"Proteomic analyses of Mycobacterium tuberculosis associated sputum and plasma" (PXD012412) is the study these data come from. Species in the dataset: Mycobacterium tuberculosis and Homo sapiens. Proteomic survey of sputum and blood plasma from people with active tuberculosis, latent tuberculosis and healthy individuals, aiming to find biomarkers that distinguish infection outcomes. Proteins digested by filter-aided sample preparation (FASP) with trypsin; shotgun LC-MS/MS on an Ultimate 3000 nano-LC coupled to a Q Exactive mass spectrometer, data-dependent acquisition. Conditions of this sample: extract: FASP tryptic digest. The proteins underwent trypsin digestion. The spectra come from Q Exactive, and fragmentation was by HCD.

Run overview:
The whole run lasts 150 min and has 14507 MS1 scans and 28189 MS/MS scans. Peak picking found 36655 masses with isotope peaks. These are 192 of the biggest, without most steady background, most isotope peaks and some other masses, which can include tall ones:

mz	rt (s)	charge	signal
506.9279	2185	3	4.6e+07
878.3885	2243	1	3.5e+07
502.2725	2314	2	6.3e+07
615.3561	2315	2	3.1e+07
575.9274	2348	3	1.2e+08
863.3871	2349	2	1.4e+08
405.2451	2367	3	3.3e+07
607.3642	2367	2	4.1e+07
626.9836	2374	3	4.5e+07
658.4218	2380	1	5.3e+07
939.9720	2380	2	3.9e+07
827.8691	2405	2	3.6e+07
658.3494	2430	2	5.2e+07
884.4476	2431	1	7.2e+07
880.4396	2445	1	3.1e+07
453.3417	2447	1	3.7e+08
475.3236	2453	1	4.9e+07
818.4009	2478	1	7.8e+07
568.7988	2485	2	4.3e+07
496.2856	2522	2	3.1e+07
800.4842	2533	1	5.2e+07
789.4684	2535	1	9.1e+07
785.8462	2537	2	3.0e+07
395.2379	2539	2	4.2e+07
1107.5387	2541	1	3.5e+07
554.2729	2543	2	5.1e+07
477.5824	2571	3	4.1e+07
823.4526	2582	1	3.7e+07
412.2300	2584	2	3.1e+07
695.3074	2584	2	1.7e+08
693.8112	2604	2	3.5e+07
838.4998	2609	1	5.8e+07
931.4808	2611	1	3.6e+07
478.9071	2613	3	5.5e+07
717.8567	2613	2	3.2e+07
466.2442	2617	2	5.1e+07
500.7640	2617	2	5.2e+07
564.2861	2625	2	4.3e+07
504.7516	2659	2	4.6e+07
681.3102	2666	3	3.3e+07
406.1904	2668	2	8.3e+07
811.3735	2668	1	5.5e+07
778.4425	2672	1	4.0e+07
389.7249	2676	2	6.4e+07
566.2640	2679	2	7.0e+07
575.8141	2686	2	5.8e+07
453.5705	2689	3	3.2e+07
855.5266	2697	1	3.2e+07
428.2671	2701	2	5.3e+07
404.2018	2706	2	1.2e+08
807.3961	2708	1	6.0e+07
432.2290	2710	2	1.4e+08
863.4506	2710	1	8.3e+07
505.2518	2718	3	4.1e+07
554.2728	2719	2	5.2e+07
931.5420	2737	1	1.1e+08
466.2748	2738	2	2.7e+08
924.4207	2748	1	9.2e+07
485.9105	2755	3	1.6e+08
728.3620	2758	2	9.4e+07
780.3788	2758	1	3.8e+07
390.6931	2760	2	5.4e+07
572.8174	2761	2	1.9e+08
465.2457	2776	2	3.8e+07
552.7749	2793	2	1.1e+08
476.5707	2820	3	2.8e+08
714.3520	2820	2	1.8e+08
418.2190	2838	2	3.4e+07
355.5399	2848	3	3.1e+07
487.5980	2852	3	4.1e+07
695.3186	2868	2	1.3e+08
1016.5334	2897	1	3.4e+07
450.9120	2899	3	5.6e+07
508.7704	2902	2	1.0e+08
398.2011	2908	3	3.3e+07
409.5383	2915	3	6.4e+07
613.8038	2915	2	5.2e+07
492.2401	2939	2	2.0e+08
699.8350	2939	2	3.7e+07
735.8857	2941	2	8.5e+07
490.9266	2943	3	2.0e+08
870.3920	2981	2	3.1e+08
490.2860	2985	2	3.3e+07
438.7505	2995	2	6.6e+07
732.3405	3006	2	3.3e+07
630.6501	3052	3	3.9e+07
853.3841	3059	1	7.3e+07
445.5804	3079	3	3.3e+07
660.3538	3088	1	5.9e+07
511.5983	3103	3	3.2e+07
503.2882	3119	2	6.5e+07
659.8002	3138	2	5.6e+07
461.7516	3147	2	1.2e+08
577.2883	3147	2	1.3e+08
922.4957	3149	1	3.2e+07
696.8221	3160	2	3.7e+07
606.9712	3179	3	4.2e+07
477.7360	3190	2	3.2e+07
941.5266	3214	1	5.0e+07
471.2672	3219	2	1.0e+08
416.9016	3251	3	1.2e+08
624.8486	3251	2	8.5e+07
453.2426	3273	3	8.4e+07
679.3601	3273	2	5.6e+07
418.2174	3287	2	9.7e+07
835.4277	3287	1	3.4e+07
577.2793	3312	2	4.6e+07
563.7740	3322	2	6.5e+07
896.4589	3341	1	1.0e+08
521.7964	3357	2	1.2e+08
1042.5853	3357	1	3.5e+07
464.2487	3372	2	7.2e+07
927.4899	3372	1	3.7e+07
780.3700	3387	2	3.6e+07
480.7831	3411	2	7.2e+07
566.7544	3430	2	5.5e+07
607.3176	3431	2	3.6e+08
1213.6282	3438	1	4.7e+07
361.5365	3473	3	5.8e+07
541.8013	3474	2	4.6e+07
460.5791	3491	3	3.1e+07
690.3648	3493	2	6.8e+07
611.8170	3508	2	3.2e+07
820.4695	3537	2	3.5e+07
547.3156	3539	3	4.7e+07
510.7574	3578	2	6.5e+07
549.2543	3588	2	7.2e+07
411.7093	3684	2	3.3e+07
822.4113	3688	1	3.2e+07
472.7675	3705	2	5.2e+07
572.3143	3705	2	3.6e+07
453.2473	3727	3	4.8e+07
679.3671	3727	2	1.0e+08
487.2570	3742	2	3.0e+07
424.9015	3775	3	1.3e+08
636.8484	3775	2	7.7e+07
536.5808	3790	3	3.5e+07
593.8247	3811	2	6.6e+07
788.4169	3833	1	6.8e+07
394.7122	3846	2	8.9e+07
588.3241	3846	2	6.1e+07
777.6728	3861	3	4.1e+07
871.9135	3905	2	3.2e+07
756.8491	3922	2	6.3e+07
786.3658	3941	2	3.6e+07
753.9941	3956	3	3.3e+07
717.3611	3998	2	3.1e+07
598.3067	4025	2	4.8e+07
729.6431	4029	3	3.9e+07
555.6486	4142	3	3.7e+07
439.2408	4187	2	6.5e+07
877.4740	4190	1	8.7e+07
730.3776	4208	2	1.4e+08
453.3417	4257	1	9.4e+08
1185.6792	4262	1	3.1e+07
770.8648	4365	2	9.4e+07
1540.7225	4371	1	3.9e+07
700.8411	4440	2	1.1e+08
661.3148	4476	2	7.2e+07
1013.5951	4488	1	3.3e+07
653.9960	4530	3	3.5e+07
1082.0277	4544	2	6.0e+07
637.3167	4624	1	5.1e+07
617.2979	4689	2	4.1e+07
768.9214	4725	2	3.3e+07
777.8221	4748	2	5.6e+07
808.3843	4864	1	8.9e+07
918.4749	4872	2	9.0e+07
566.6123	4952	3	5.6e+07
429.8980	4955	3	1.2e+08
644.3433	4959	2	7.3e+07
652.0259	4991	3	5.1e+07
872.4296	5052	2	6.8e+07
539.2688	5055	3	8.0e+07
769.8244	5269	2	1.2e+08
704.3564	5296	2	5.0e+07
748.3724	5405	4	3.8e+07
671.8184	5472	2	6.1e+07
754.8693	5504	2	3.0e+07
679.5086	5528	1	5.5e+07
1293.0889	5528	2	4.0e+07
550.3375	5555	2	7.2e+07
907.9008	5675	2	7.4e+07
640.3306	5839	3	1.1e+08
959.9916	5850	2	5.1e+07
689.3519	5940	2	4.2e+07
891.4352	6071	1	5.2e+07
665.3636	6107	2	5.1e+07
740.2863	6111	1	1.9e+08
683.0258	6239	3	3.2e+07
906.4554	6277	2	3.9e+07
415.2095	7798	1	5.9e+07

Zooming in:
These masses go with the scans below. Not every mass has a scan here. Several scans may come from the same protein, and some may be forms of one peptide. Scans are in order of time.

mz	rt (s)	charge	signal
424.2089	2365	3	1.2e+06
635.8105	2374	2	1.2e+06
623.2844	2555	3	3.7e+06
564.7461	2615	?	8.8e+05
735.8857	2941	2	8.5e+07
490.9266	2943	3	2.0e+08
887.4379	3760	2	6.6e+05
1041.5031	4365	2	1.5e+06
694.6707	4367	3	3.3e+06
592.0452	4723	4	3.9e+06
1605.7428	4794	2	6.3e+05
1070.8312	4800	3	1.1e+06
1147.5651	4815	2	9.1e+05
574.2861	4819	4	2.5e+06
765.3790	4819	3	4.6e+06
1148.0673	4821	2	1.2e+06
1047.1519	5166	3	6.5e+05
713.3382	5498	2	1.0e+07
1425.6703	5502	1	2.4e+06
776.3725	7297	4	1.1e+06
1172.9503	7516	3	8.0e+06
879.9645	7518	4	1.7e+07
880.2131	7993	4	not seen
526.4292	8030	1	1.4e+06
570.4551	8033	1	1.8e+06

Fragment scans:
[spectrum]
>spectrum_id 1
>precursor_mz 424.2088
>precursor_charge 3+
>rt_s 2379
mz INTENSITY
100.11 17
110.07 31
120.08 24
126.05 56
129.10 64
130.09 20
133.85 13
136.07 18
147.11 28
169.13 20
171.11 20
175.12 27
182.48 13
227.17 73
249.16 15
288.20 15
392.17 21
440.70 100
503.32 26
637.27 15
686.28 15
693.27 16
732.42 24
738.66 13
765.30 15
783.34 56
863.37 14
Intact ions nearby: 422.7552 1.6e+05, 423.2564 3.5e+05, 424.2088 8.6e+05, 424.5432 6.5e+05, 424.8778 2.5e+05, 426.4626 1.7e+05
Ranking: {"VPPPPPC[Propionamide]CHPR": "35%", "other": "65%"}
What each peak is: H immonium at 110.07, a2 at 169.13, y1 at 175.12, y6 2+ at 392.17, y7 2+ at 440.70, y5 at 686.28, y6 at 783.34, y7-NH3 at 863.37

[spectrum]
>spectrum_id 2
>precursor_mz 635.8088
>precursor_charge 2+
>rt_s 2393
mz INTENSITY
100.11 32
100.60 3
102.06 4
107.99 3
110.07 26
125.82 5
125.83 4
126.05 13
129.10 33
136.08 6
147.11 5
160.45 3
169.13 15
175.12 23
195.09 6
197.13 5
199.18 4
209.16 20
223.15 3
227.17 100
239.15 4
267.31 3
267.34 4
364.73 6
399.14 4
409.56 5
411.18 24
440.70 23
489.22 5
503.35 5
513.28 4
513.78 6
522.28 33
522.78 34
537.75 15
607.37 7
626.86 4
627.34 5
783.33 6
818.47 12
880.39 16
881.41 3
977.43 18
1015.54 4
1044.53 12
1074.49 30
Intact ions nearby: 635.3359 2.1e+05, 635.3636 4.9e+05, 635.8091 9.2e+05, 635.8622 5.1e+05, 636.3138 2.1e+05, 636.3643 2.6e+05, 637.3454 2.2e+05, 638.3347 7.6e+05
Ranking: {"VPPPPPC[Propionamide]CHPR": "65%", "other": "35%"}
What each peak is: H immonium at 110.07, a2 at 169.13, y1 at 175.12, b2 at 197.13, y7 2+ at 440.70, y8 2+ at 489.22, y9 2+ at 537.75, y6 at 783.33, y7 at 880.39, y8 at 977.43, y9 at 1074.49

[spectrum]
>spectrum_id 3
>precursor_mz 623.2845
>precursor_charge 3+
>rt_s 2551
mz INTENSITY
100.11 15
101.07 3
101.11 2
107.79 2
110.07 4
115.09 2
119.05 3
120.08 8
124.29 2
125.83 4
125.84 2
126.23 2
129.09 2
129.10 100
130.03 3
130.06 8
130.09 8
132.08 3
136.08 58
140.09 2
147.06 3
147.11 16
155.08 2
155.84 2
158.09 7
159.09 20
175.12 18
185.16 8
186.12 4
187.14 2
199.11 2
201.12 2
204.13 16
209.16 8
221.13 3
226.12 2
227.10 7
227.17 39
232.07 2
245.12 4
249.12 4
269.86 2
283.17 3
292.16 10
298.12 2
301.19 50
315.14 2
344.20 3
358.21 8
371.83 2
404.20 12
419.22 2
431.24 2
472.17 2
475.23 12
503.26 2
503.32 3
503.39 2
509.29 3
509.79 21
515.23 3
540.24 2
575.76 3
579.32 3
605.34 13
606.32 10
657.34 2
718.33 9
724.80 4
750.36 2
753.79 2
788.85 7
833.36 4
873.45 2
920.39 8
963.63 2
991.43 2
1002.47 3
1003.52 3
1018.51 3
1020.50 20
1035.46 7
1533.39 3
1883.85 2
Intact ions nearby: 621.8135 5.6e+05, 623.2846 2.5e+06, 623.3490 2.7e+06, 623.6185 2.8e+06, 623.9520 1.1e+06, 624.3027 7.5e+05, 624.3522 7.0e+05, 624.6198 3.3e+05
Ranking: {"YKKPEC[Propionamide]QSDWQCPGK": "70%", "other": "30%"}
What each peak is: Q immonium at 101.07, K immonium at 101.11, y1-H2O at 129.10, y1-NH3 at 130.09, Y immonium at 136.08, y1 at 147.11, W immonium at 159.09, y2-H2O at 186.12, y2 at 204.13, y3-H2O at 283.17, b2 at 292.16, y3 at 301.19, y4 at 404.20, y5-NH3 at 515.23, b9 2+ at 575.76, y6 at 718.33, y12 2+ at 724.80, y13 2+ at 788.85, y7 at 833.36, y8 at 920.39

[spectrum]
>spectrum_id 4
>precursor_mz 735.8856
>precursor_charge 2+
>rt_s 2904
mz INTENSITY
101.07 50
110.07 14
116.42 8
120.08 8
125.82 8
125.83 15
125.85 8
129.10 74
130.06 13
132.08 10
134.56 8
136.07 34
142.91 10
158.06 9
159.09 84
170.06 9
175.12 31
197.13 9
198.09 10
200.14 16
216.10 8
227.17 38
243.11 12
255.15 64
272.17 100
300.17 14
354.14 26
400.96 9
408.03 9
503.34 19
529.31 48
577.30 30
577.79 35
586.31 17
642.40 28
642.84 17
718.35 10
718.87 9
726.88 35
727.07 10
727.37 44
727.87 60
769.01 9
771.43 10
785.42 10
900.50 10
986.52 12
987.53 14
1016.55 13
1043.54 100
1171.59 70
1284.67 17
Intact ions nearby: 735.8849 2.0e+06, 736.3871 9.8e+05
Ranking: {"WLQGSQELPREK": "99%"}
What each peak is: Q immonium at 101.07, y1-H2O at 129.10, W immonium at 159.09, internal SQ-H2O at 198.09, internal SQ at 216.10, a2 at 272.17, b2 at 300.17, y4 at 529.31, y10-H2O 2+ at 577.30, y10-NH3 2+ at 577.79, y10 2+ at 586.31, y5 at 642.40, y11 2+ at 642.84, parent-H2O 2+ at 726.88, parent-NH3 2+ at 727.37, parent-NH3 2+ isotope at 727.87, y6 at 771.43, y8 at 986.52, y8 isotope at 987.53, y9 at 1043.54, y10 at 1171.59, y11 at 1284.67

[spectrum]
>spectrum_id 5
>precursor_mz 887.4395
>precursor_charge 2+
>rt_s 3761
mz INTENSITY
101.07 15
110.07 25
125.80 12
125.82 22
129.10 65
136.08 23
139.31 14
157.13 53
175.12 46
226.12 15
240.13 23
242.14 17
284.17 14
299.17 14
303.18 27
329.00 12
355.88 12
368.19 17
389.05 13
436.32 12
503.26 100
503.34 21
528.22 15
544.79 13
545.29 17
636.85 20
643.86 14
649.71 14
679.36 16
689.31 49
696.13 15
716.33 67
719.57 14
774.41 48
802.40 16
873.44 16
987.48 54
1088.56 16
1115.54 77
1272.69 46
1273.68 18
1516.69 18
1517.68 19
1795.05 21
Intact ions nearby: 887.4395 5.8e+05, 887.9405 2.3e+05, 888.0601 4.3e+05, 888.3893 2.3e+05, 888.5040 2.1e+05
Ranking: {"KQCANLQNAIADAEQR selected as M+1": "99%"}
What each peak is: Q immonium at 101.07, y1 at 175.12, b2-NH3 at 240.13, internal ANL at 299.17, y2 at 303.18, y4 at 503.26, b5-NH3 at 528.22, y6 at 689.31, y7 at 802.40, y8 at 873.44, y9 at 987.48, y10 at 1115.54, y14 at 1516.69, y14 isotope at 1517.68

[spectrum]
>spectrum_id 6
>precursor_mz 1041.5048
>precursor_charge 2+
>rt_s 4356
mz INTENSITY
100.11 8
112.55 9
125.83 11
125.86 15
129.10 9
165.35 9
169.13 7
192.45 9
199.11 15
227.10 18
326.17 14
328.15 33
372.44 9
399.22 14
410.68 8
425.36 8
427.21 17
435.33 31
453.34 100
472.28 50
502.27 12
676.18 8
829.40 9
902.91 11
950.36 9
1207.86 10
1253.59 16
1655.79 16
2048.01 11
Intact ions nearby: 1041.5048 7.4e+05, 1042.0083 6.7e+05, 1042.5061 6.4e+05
Ranking: {"TPEVTCVVVDVSHEDPEVK": "90%"}
What each peak is: y1-H2O at 129.10, b2 at 199.11, internal PEV at 326.17, b3 at 328.15, a4 at 399.22, b4 at 427.21, y4 at 472.28, b8 at 829.40, y11 at 1253.59, y15 at 1655.79

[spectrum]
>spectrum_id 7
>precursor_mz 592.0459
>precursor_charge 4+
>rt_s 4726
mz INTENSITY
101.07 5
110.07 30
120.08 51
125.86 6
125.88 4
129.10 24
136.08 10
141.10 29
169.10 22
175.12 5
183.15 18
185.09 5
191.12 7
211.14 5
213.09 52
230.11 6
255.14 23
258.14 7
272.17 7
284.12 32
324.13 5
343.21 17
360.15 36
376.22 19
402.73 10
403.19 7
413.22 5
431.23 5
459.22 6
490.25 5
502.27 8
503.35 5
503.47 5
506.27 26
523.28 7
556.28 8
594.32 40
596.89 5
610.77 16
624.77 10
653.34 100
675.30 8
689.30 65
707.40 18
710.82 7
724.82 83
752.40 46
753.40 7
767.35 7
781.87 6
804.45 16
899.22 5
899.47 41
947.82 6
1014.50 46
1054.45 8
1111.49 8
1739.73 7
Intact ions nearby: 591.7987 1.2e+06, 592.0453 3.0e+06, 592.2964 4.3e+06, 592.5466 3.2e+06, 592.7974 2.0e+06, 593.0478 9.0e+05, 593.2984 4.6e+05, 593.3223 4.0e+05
Ranking: {"KGETFSC[Propionamide]MVGHEALPLAFTQK": "65%", "other": "35%"}
What each peak is: Q immonium at 101.07, H immonium at 110.07, F immonium at 120.08, y1-H2O at 129.10, b2-NH3 at 169.10, y2-NH3 at 258.14, internal GHE at 324.13, y3 at 376.22, y7 2+ at 402.73, y4-NH3 at 506.27, y4 at 523.28, y5 at 594.32, b11 2+ at 624.77, b12 2+ at 689.30, y6 at 707.40, b13 2+ at 724.82, y7 at 804.45, b9 at 1054.45, b10 at 1111.49

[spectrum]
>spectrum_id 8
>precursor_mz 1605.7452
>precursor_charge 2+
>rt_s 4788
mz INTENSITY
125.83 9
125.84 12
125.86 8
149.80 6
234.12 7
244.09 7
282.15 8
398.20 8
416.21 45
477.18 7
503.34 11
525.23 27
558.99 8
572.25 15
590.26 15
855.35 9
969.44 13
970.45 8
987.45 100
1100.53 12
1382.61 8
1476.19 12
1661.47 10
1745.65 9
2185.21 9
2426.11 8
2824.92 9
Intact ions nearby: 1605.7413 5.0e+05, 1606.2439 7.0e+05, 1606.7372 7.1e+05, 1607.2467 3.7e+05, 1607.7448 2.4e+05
Ranking: {"NFPPSQDASGDLYTTSSQLTLPATQC[Propionamide]PDGK": "40%", "other": "60%"}
What each peak is: a2 at 234.12, internal PPS at 282.15, y4-H2O at 398.20, y4 at 416.21, internal PPSQD at 525.23, y5-H2O at 572.25, y5 at 590.26, y9-H2O at 969.44, y9 at 987.45, y10 at 1100.53

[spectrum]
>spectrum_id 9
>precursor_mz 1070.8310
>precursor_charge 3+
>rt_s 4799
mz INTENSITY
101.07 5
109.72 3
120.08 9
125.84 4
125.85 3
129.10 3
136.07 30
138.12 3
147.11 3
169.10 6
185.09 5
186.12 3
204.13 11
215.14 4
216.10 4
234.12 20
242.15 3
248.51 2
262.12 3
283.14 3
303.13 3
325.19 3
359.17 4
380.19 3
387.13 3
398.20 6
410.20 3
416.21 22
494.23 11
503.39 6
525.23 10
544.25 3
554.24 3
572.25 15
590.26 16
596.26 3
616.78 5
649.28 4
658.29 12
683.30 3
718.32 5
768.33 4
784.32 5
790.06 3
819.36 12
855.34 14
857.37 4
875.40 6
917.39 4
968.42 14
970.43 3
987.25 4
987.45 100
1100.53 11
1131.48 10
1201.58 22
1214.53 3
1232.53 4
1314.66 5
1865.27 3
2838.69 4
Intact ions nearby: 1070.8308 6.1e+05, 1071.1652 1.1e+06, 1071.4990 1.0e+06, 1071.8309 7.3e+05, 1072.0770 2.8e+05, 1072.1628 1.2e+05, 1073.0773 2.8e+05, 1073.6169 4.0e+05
Ranking: {"NFPPSQDASGDLYTTSSQLTLPATQC[Propionamide]PDGK": "40%", "other": "60%"}
What each peak is: Q immonium at 101.07, F immonium at 120.08, y1-H2O at 129.10, Y immonium at 136.07, y1 at 147.11, internal PA at 169.10, internal PS at 185.09, y2-H2O at 186.12, y2 at 204.13, internal LT at 215.14, internal SQ at 216.10, a2 at 234.12, internal QL at 242.15, b2 at 262.12, internal SSQ at 303.13, b3 at 359.17, internal C[Propionamide]PD at 387.13, y4-H2O at 398.20, internal PPSQ at 410.20, y4 at 416.21, y9 2+ at 494.23, internal PPSQD at 525.23, y5-H2O at 572.25, y5 at 590.26, internal PPSQDA at 596.26, y6 at 718.32, b7-H2O at 768.33, y7 at 819.36, b8 at 857.37, y9-NH3 at 970.43, y9 at 987.45, y10 at 1100.53, y11 at 1201.58, y12 at 1314.66

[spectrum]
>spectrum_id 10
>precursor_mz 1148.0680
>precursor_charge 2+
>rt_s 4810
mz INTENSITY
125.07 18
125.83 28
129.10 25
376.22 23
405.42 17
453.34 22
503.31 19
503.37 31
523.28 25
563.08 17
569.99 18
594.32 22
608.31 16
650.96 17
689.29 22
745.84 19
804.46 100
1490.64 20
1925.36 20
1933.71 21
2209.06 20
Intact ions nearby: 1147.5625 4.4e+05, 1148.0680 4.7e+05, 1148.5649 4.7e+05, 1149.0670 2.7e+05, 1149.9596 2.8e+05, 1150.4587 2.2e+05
Ranking: {"KGETFSCMVGHEALPLAFTQK selected as M+1": "90%"}
What each peak is: y1-H2O at 129.10, y3 at 376.22, y4 at 523.28, y5 at 594.32, b13 2+ at 689.29, b14 2+ at 745.84, y7 at 804.46

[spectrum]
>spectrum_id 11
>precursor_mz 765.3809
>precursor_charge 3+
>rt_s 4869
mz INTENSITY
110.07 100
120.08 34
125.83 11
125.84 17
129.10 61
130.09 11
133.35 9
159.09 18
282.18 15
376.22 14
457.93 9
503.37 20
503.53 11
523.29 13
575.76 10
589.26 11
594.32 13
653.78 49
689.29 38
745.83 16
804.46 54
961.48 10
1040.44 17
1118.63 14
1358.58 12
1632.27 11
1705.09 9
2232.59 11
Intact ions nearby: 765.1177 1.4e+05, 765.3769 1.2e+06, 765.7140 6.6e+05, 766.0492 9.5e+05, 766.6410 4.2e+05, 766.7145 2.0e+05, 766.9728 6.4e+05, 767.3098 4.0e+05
Ranking: {"KGETFSCMVGHEALPLAFTQK": "90%"}
What each peak is: H immonium at 110.07, F immonium at 120.08, y1-H2O at 129.10, y1-NH3 at 130.09, internal ALP at 282.18, y3 at 376.22, b11 2+ at 589.26, y5 at 594.32, b12 2+ at 653.78, b13 2+ at 689.29, b14 2+ at 745.83, y7 at 804.46, b10 at 1040.44

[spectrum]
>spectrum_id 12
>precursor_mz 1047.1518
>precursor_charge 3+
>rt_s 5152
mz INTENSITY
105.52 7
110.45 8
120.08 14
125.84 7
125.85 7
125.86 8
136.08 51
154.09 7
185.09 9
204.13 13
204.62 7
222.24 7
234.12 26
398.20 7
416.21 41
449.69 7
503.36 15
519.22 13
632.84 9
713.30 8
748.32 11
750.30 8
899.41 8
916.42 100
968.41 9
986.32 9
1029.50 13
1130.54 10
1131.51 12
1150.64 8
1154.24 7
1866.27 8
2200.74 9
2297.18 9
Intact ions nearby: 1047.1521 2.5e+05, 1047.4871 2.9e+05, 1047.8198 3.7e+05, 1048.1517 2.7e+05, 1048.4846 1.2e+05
Ranking: {"NFPPSQDASGDLYTTSSQLTLPATQCPDGK": "60%", "other": "40%"}
What each peak is: F immonium at 120.08, Y immonium at 136.08, internal PS at 185.09, y2 at 204.13, a2 at 234.12, y4-H2O at 398.20, y4 at 416.21, y5 at 519.22, y7 at 748.32, y9 at 916.42, y10 at 1029.50, y11 at 1130.54

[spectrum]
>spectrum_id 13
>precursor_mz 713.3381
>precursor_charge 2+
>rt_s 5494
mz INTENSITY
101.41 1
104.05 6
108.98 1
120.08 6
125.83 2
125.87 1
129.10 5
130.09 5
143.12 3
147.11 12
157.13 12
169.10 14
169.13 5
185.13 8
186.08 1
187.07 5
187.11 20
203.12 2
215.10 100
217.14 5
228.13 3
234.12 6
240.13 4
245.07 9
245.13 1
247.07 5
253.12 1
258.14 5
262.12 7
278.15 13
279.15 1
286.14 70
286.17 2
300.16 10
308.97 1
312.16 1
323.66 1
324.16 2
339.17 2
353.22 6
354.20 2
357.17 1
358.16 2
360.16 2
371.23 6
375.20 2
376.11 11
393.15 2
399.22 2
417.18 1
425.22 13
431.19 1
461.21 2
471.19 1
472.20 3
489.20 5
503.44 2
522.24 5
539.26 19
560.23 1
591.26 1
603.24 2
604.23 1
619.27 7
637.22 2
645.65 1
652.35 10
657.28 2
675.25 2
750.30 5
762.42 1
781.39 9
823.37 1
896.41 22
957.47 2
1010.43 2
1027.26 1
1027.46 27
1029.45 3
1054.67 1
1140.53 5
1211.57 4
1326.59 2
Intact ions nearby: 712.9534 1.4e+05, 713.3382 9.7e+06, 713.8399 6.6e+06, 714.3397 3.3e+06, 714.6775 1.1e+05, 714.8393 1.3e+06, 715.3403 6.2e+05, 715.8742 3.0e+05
Ranking: {"VDALMDEINFMK": "99%"}
What each peak is: M immonium at 104.05, F immonium at 120.08, y1-H2O at 129.10, y1-NH3 at 130.09, y1 at 147.11, internal AL-CO at 157.13, internal AL at 185.13, internal DA at 187.07, a2 at 187.11, b2 at 215.10, internal LM-CO at 217.14, internal IN at 228.13, internal NF-CO at 234.12, internal DE at 245.07, internal LM at 245.13, internal MD at 247.07, a3 at 258.14, internal NF at 262.12, y2 at 278.15, b3 at 286.14, internal DAL at 300.16, internal EIN-H2O at 339.17, internal EIN at 357.17, internal DEI at 358.16, a4 at 371.23, internal INF at 375.20, internal MDE at 376.11, b4 at 399.22, y3 at 425.22, internal DALM at 431.19, internal DEIN at 472.20, internal LMDE at 489.20, y4-NH3 at 522.24, y4 at 539.26, y5 at 652.35, y6 at 781.39, y7 at 896.41, y8-NH3 at 1010.43, y8 at 1027.46, y9 at 1140.53, y10 at 1211.57, y11 at 1326.59

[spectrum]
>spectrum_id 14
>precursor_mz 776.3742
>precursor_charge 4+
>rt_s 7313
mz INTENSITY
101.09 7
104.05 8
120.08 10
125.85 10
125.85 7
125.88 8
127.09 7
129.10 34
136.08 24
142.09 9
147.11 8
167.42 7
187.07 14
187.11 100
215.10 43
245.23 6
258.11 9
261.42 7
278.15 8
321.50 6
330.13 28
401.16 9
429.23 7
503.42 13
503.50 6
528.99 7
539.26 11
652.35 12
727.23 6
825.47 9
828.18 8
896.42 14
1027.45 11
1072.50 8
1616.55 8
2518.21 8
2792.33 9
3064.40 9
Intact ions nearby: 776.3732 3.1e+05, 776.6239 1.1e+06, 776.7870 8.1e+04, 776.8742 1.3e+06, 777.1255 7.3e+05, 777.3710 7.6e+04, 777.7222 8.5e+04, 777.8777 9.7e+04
Relative to scan 13, this peptide measures about 1676.81 Da heavier. Recurring here: scan 13's y1, y2, y4, y5, y7 and y8.
Ranking: {"DVDAAYMNKVELEAKVDALMDEINFMK": "90%"}
What each peak is: M immonium at 104.05, F immonium at 120.08, y1-H2O at 129.10, Y immonium at 136.08, y1 at 147.11, internal DA at 187.07, a2 at 187.11, b2 at 215.10, internal DAA at 258.11, y2 at 278.15, b3 at 330.13, b4 at 401.16, y4 at 539.26, y5 at 652.35, y7 at 896.42, y8 at 1027.45

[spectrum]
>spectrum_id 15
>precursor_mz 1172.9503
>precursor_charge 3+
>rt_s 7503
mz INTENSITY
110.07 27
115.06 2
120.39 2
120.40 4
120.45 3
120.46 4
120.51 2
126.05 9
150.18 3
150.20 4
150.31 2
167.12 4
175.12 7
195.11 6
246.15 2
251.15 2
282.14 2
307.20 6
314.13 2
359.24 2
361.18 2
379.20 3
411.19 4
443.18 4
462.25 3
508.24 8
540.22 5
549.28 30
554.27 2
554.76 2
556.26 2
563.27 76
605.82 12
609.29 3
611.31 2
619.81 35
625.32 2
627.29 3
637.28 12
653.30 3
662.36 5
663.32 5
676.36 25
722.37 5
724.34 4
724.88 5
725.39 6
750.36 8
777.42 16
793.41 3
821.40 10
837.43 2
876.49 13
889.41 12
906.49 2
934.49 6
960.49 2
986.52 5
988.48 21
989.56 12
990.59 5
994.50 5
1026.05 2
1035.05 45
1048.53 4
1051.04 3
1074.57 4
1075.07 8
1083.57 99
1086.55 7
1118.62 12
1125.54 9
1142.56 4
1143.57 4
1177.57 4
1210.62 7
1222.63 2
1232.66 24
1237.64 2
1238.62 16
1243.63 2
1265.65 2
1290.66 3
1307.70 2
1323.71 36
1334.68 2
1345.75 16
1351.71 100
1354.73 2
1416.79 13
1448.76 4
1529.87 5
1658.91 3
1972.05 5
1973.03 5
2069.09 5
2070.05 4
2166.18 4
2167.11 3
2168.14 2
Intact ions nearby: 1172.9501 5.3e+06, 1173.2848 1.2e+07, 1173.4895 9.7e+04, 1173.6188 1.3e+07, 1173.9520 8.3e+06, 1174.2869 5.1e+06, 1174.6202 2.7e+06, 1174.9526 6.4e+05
Ranking: {"SGNTFRPEVHLLPPPSEELALNELVTLTCLAR": "99%"}
What each peak is: H immonium at 110.07, internal PP-CO at 167.12, y1 at 175.12, internal PP at 195.11, y2 at 246.15, internal HL at 251.15, internal PPS at 282.14, internal PSE at 314.13, y3 at 359.24, internal PPPS at 379.20, internal PPSE at 411.19, internal PSEE at 443.18, y4 at 462.25, internal PPPSE at 508.24, b10-H2O 2+ at 554.27, b10-NH3 2+ at 554.76, internal PSEEL at 556.26, b10 2+ at 563.27, b11-NH3 2+ at 611.31, b11 2+ at 619.81, internal PSEELA at 627.29, internal PPPSEE at 637.28, b6 at 663.32, b12 2+ at 676.36, b13 2+ at 724.88, b13 2+ isotope at 725.39, y7 at 777.42, y8 at 876.49, b8 at 889.41, a9 at 960.49, y18 2+ at 986.52, b9 at 988.48, b18 2+ at 994.50, y19-H2O 2+ at 1026.05, y19 2+ at 1035.05, b19 2+ at 1051.04, y20-H2O 2+ at 1074.57, y20-NH3 2+ at 1075.07, y20 2+ at 1083.57, b20 2+ at 1086.55, y10 at 1118.62, b10 at 1125.54, a11 at 1210.62, y11 at 1232.66, b11 at 1238.62, a12 at 1323.71, b12-NH3 at 1334.68, y12 at 1345.75, b12 at 1351.71, y13 at 1416.79, b13 at 1448.76, y14 at 1529.87, y15 at 1658.91, y18 at 1972.05, y19 at 2069.09

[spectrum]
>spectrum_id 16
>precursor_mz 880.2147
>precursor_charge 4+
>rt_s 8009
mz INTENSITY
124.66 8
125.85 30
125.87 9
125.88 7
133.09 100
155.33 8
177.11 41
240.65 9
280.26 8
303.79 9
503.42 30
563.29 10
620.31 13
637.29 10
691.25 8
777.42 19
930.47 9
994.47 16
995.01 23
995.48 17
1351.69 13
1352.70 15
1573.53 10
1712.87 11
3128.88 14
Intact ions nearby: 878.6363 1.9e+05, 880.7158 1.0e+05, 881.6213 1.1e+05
Ranking: {"SGN[Deamidated]TFRPEVHLLPPPSEELALNELVTLTCLAR": "40%", "SGNTFRPEVHLLPPPSEELALNELVTLTCLAR selected as M+1": "5%", "other": "55%"}
Either deamidation, or the instrument picked a heavier isotope.
What each peak is (first sequence): y5 at 563.29, b11 2+ at 620.31, y7 at 777.42, b17 2+ at 930.47, b12 at 1352.70, b16-H2O at 1712.87

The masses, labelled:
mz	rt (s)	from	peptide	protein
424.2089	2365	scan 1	VPPPPPC[Propionamide]CHPR (only a guess)	Immunoglobulin alpha-2 heavy chain (P0DOX2) (or a close relative), if the peptide is right
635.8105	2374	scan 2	VPPPPPC[Propionamide]CHPR (uncertain)	Immunoglobulin alpha-2 heavy chain (P0DOX2) (or a close relative), if the peptide is right
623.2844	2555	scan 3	YKKPEC[Propionamide]QSDWQCPGK (uncertain)	SLPI, if the peptide is right
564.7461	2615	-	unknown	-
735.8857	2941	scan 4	WLQGSQELPREK	Immunoglobulin alpha-2 heavy chain (P0DOX2) (or a close relative)
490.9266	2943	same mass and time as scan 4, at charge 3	WLQGSQELPREK	Immunoglobulin alpha-2 heavy chain (P0DOX2) (or a close relative)
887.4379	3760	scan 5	KQCANLQNAIADAEQR selected as M+1	KRT5 (or a close relative), a contaminant
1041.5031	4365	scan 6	TPEVTCVVVDVSHEDPEVK	Immunoglobulin gamma-1 heavy chain (P0DOX5) (or a close relative)
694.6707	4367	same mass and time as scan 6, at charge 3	TPEVTCVVVDVSHEDPEVK	Immunoglobulin gamma-1 heavy chain (P0DOX5) (or a close relative)
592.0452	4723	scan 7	KGETFSC[Propionamide]MVGHEALPLAFTQK (uncertain)	Immunoglobulin alpha-2 heavy chain (P0DOX2) (or a close relative), if the peptide is right
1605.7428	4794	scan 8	NFPPSQDASGDLYTTSSQLTLPATQC[Propionamide]PDGK (only a guess)	Immunoglobulin alpha-2 heavy chain (P0DOX2) (or a close relative), if the peptide is right
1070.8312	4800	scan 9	NFPPSQDASGDLYTTSSQLTLPATQC[Propionamide]PDGK (only a guess)	Immunoglobulin alpha-2 heavy chain (P0DOX2) (or a close relative), if the peptide is right
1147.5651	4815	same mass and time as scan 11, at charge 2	KGETFSCMVGHEALPLAFTQK	Immunoglobulin alpha-2 heavy chain (P0DOX2) (or a close relative)
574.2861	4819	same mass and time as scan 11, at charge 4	KGETFSCMVGHEALPLAFTQK	Immunoglobulin alpha-2 heavy chain (P0DOX2) (or a close relative)
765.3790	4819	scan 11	KGETFSCMVGHEALPLAFTQK	Immunoglobulin alpha-2 heavy chain (P0DOX2) (or a close relative)
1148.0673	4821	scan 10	KGETFSCMVGHEALPLAFTQK selected as M+1	Immunoglobulin alpha-2 heavy chain (P0DOX2) (or a close relative)
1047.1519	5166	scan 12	NFPPSQDASGDLYTTSSQLTLPATQCPDGK (uncertain)	Immunoglobulin alpha-2 heavy chain (P0DOX2) (or a close relative), if the peptide is right
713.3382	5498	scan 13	VDALMDEINFMK	KRT5 (or a close relative), a contaminant
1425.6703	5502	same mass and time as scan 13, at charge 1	VDALMDEINFMK	KRT5 (or a close relative), a contaminant
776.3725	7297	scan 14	DVDAAYMNKVELEAKVDALMDEINFMK	KRT5 (or a close relative), a contaminant
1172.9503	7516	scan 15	SGNTFRPEVHLLPPPSEELALNELVTLTCLAR	Immunoglobulin alpha-2 heavy chain (P0DOX2) (or a close relative)
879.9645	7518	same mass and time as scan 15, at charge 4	SGNTFRPEVHLLPPPSEELALNELVTLTCLAR	Immunoglobulin alpha-2 heavy chain (P0DOX2) (or a close relative)
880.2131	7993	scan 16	SGN[Deamidated]TFRPEVHLLPPPSEELALNELVTLTCLAR (only a guess)	Immunoglobulin alpha-2 heavy chain (P0DOX2) (or a close relative), if the peptide is right
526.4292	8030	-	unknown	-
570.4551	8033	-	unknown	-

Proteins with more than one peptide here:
- Scans 4, 10, 11 and 15: 3 peptides of Immunoglobulin alpha-2 heavy chain (P0DOX2). These scans cover residues 324-355, 366-377 and 409-429 of its 455 residues. Each could also come from a close relative. Scans 1, 2, 7, 8, 9, 12 and 16 may belong here too.
- Scans 5, 13 and 14: 3 peptides of Keratin, type II cytoskeletal 5 (KRT5, P13647), a common contaminant. These scans cover residues 278-304 and 405-420 of its 590 residues.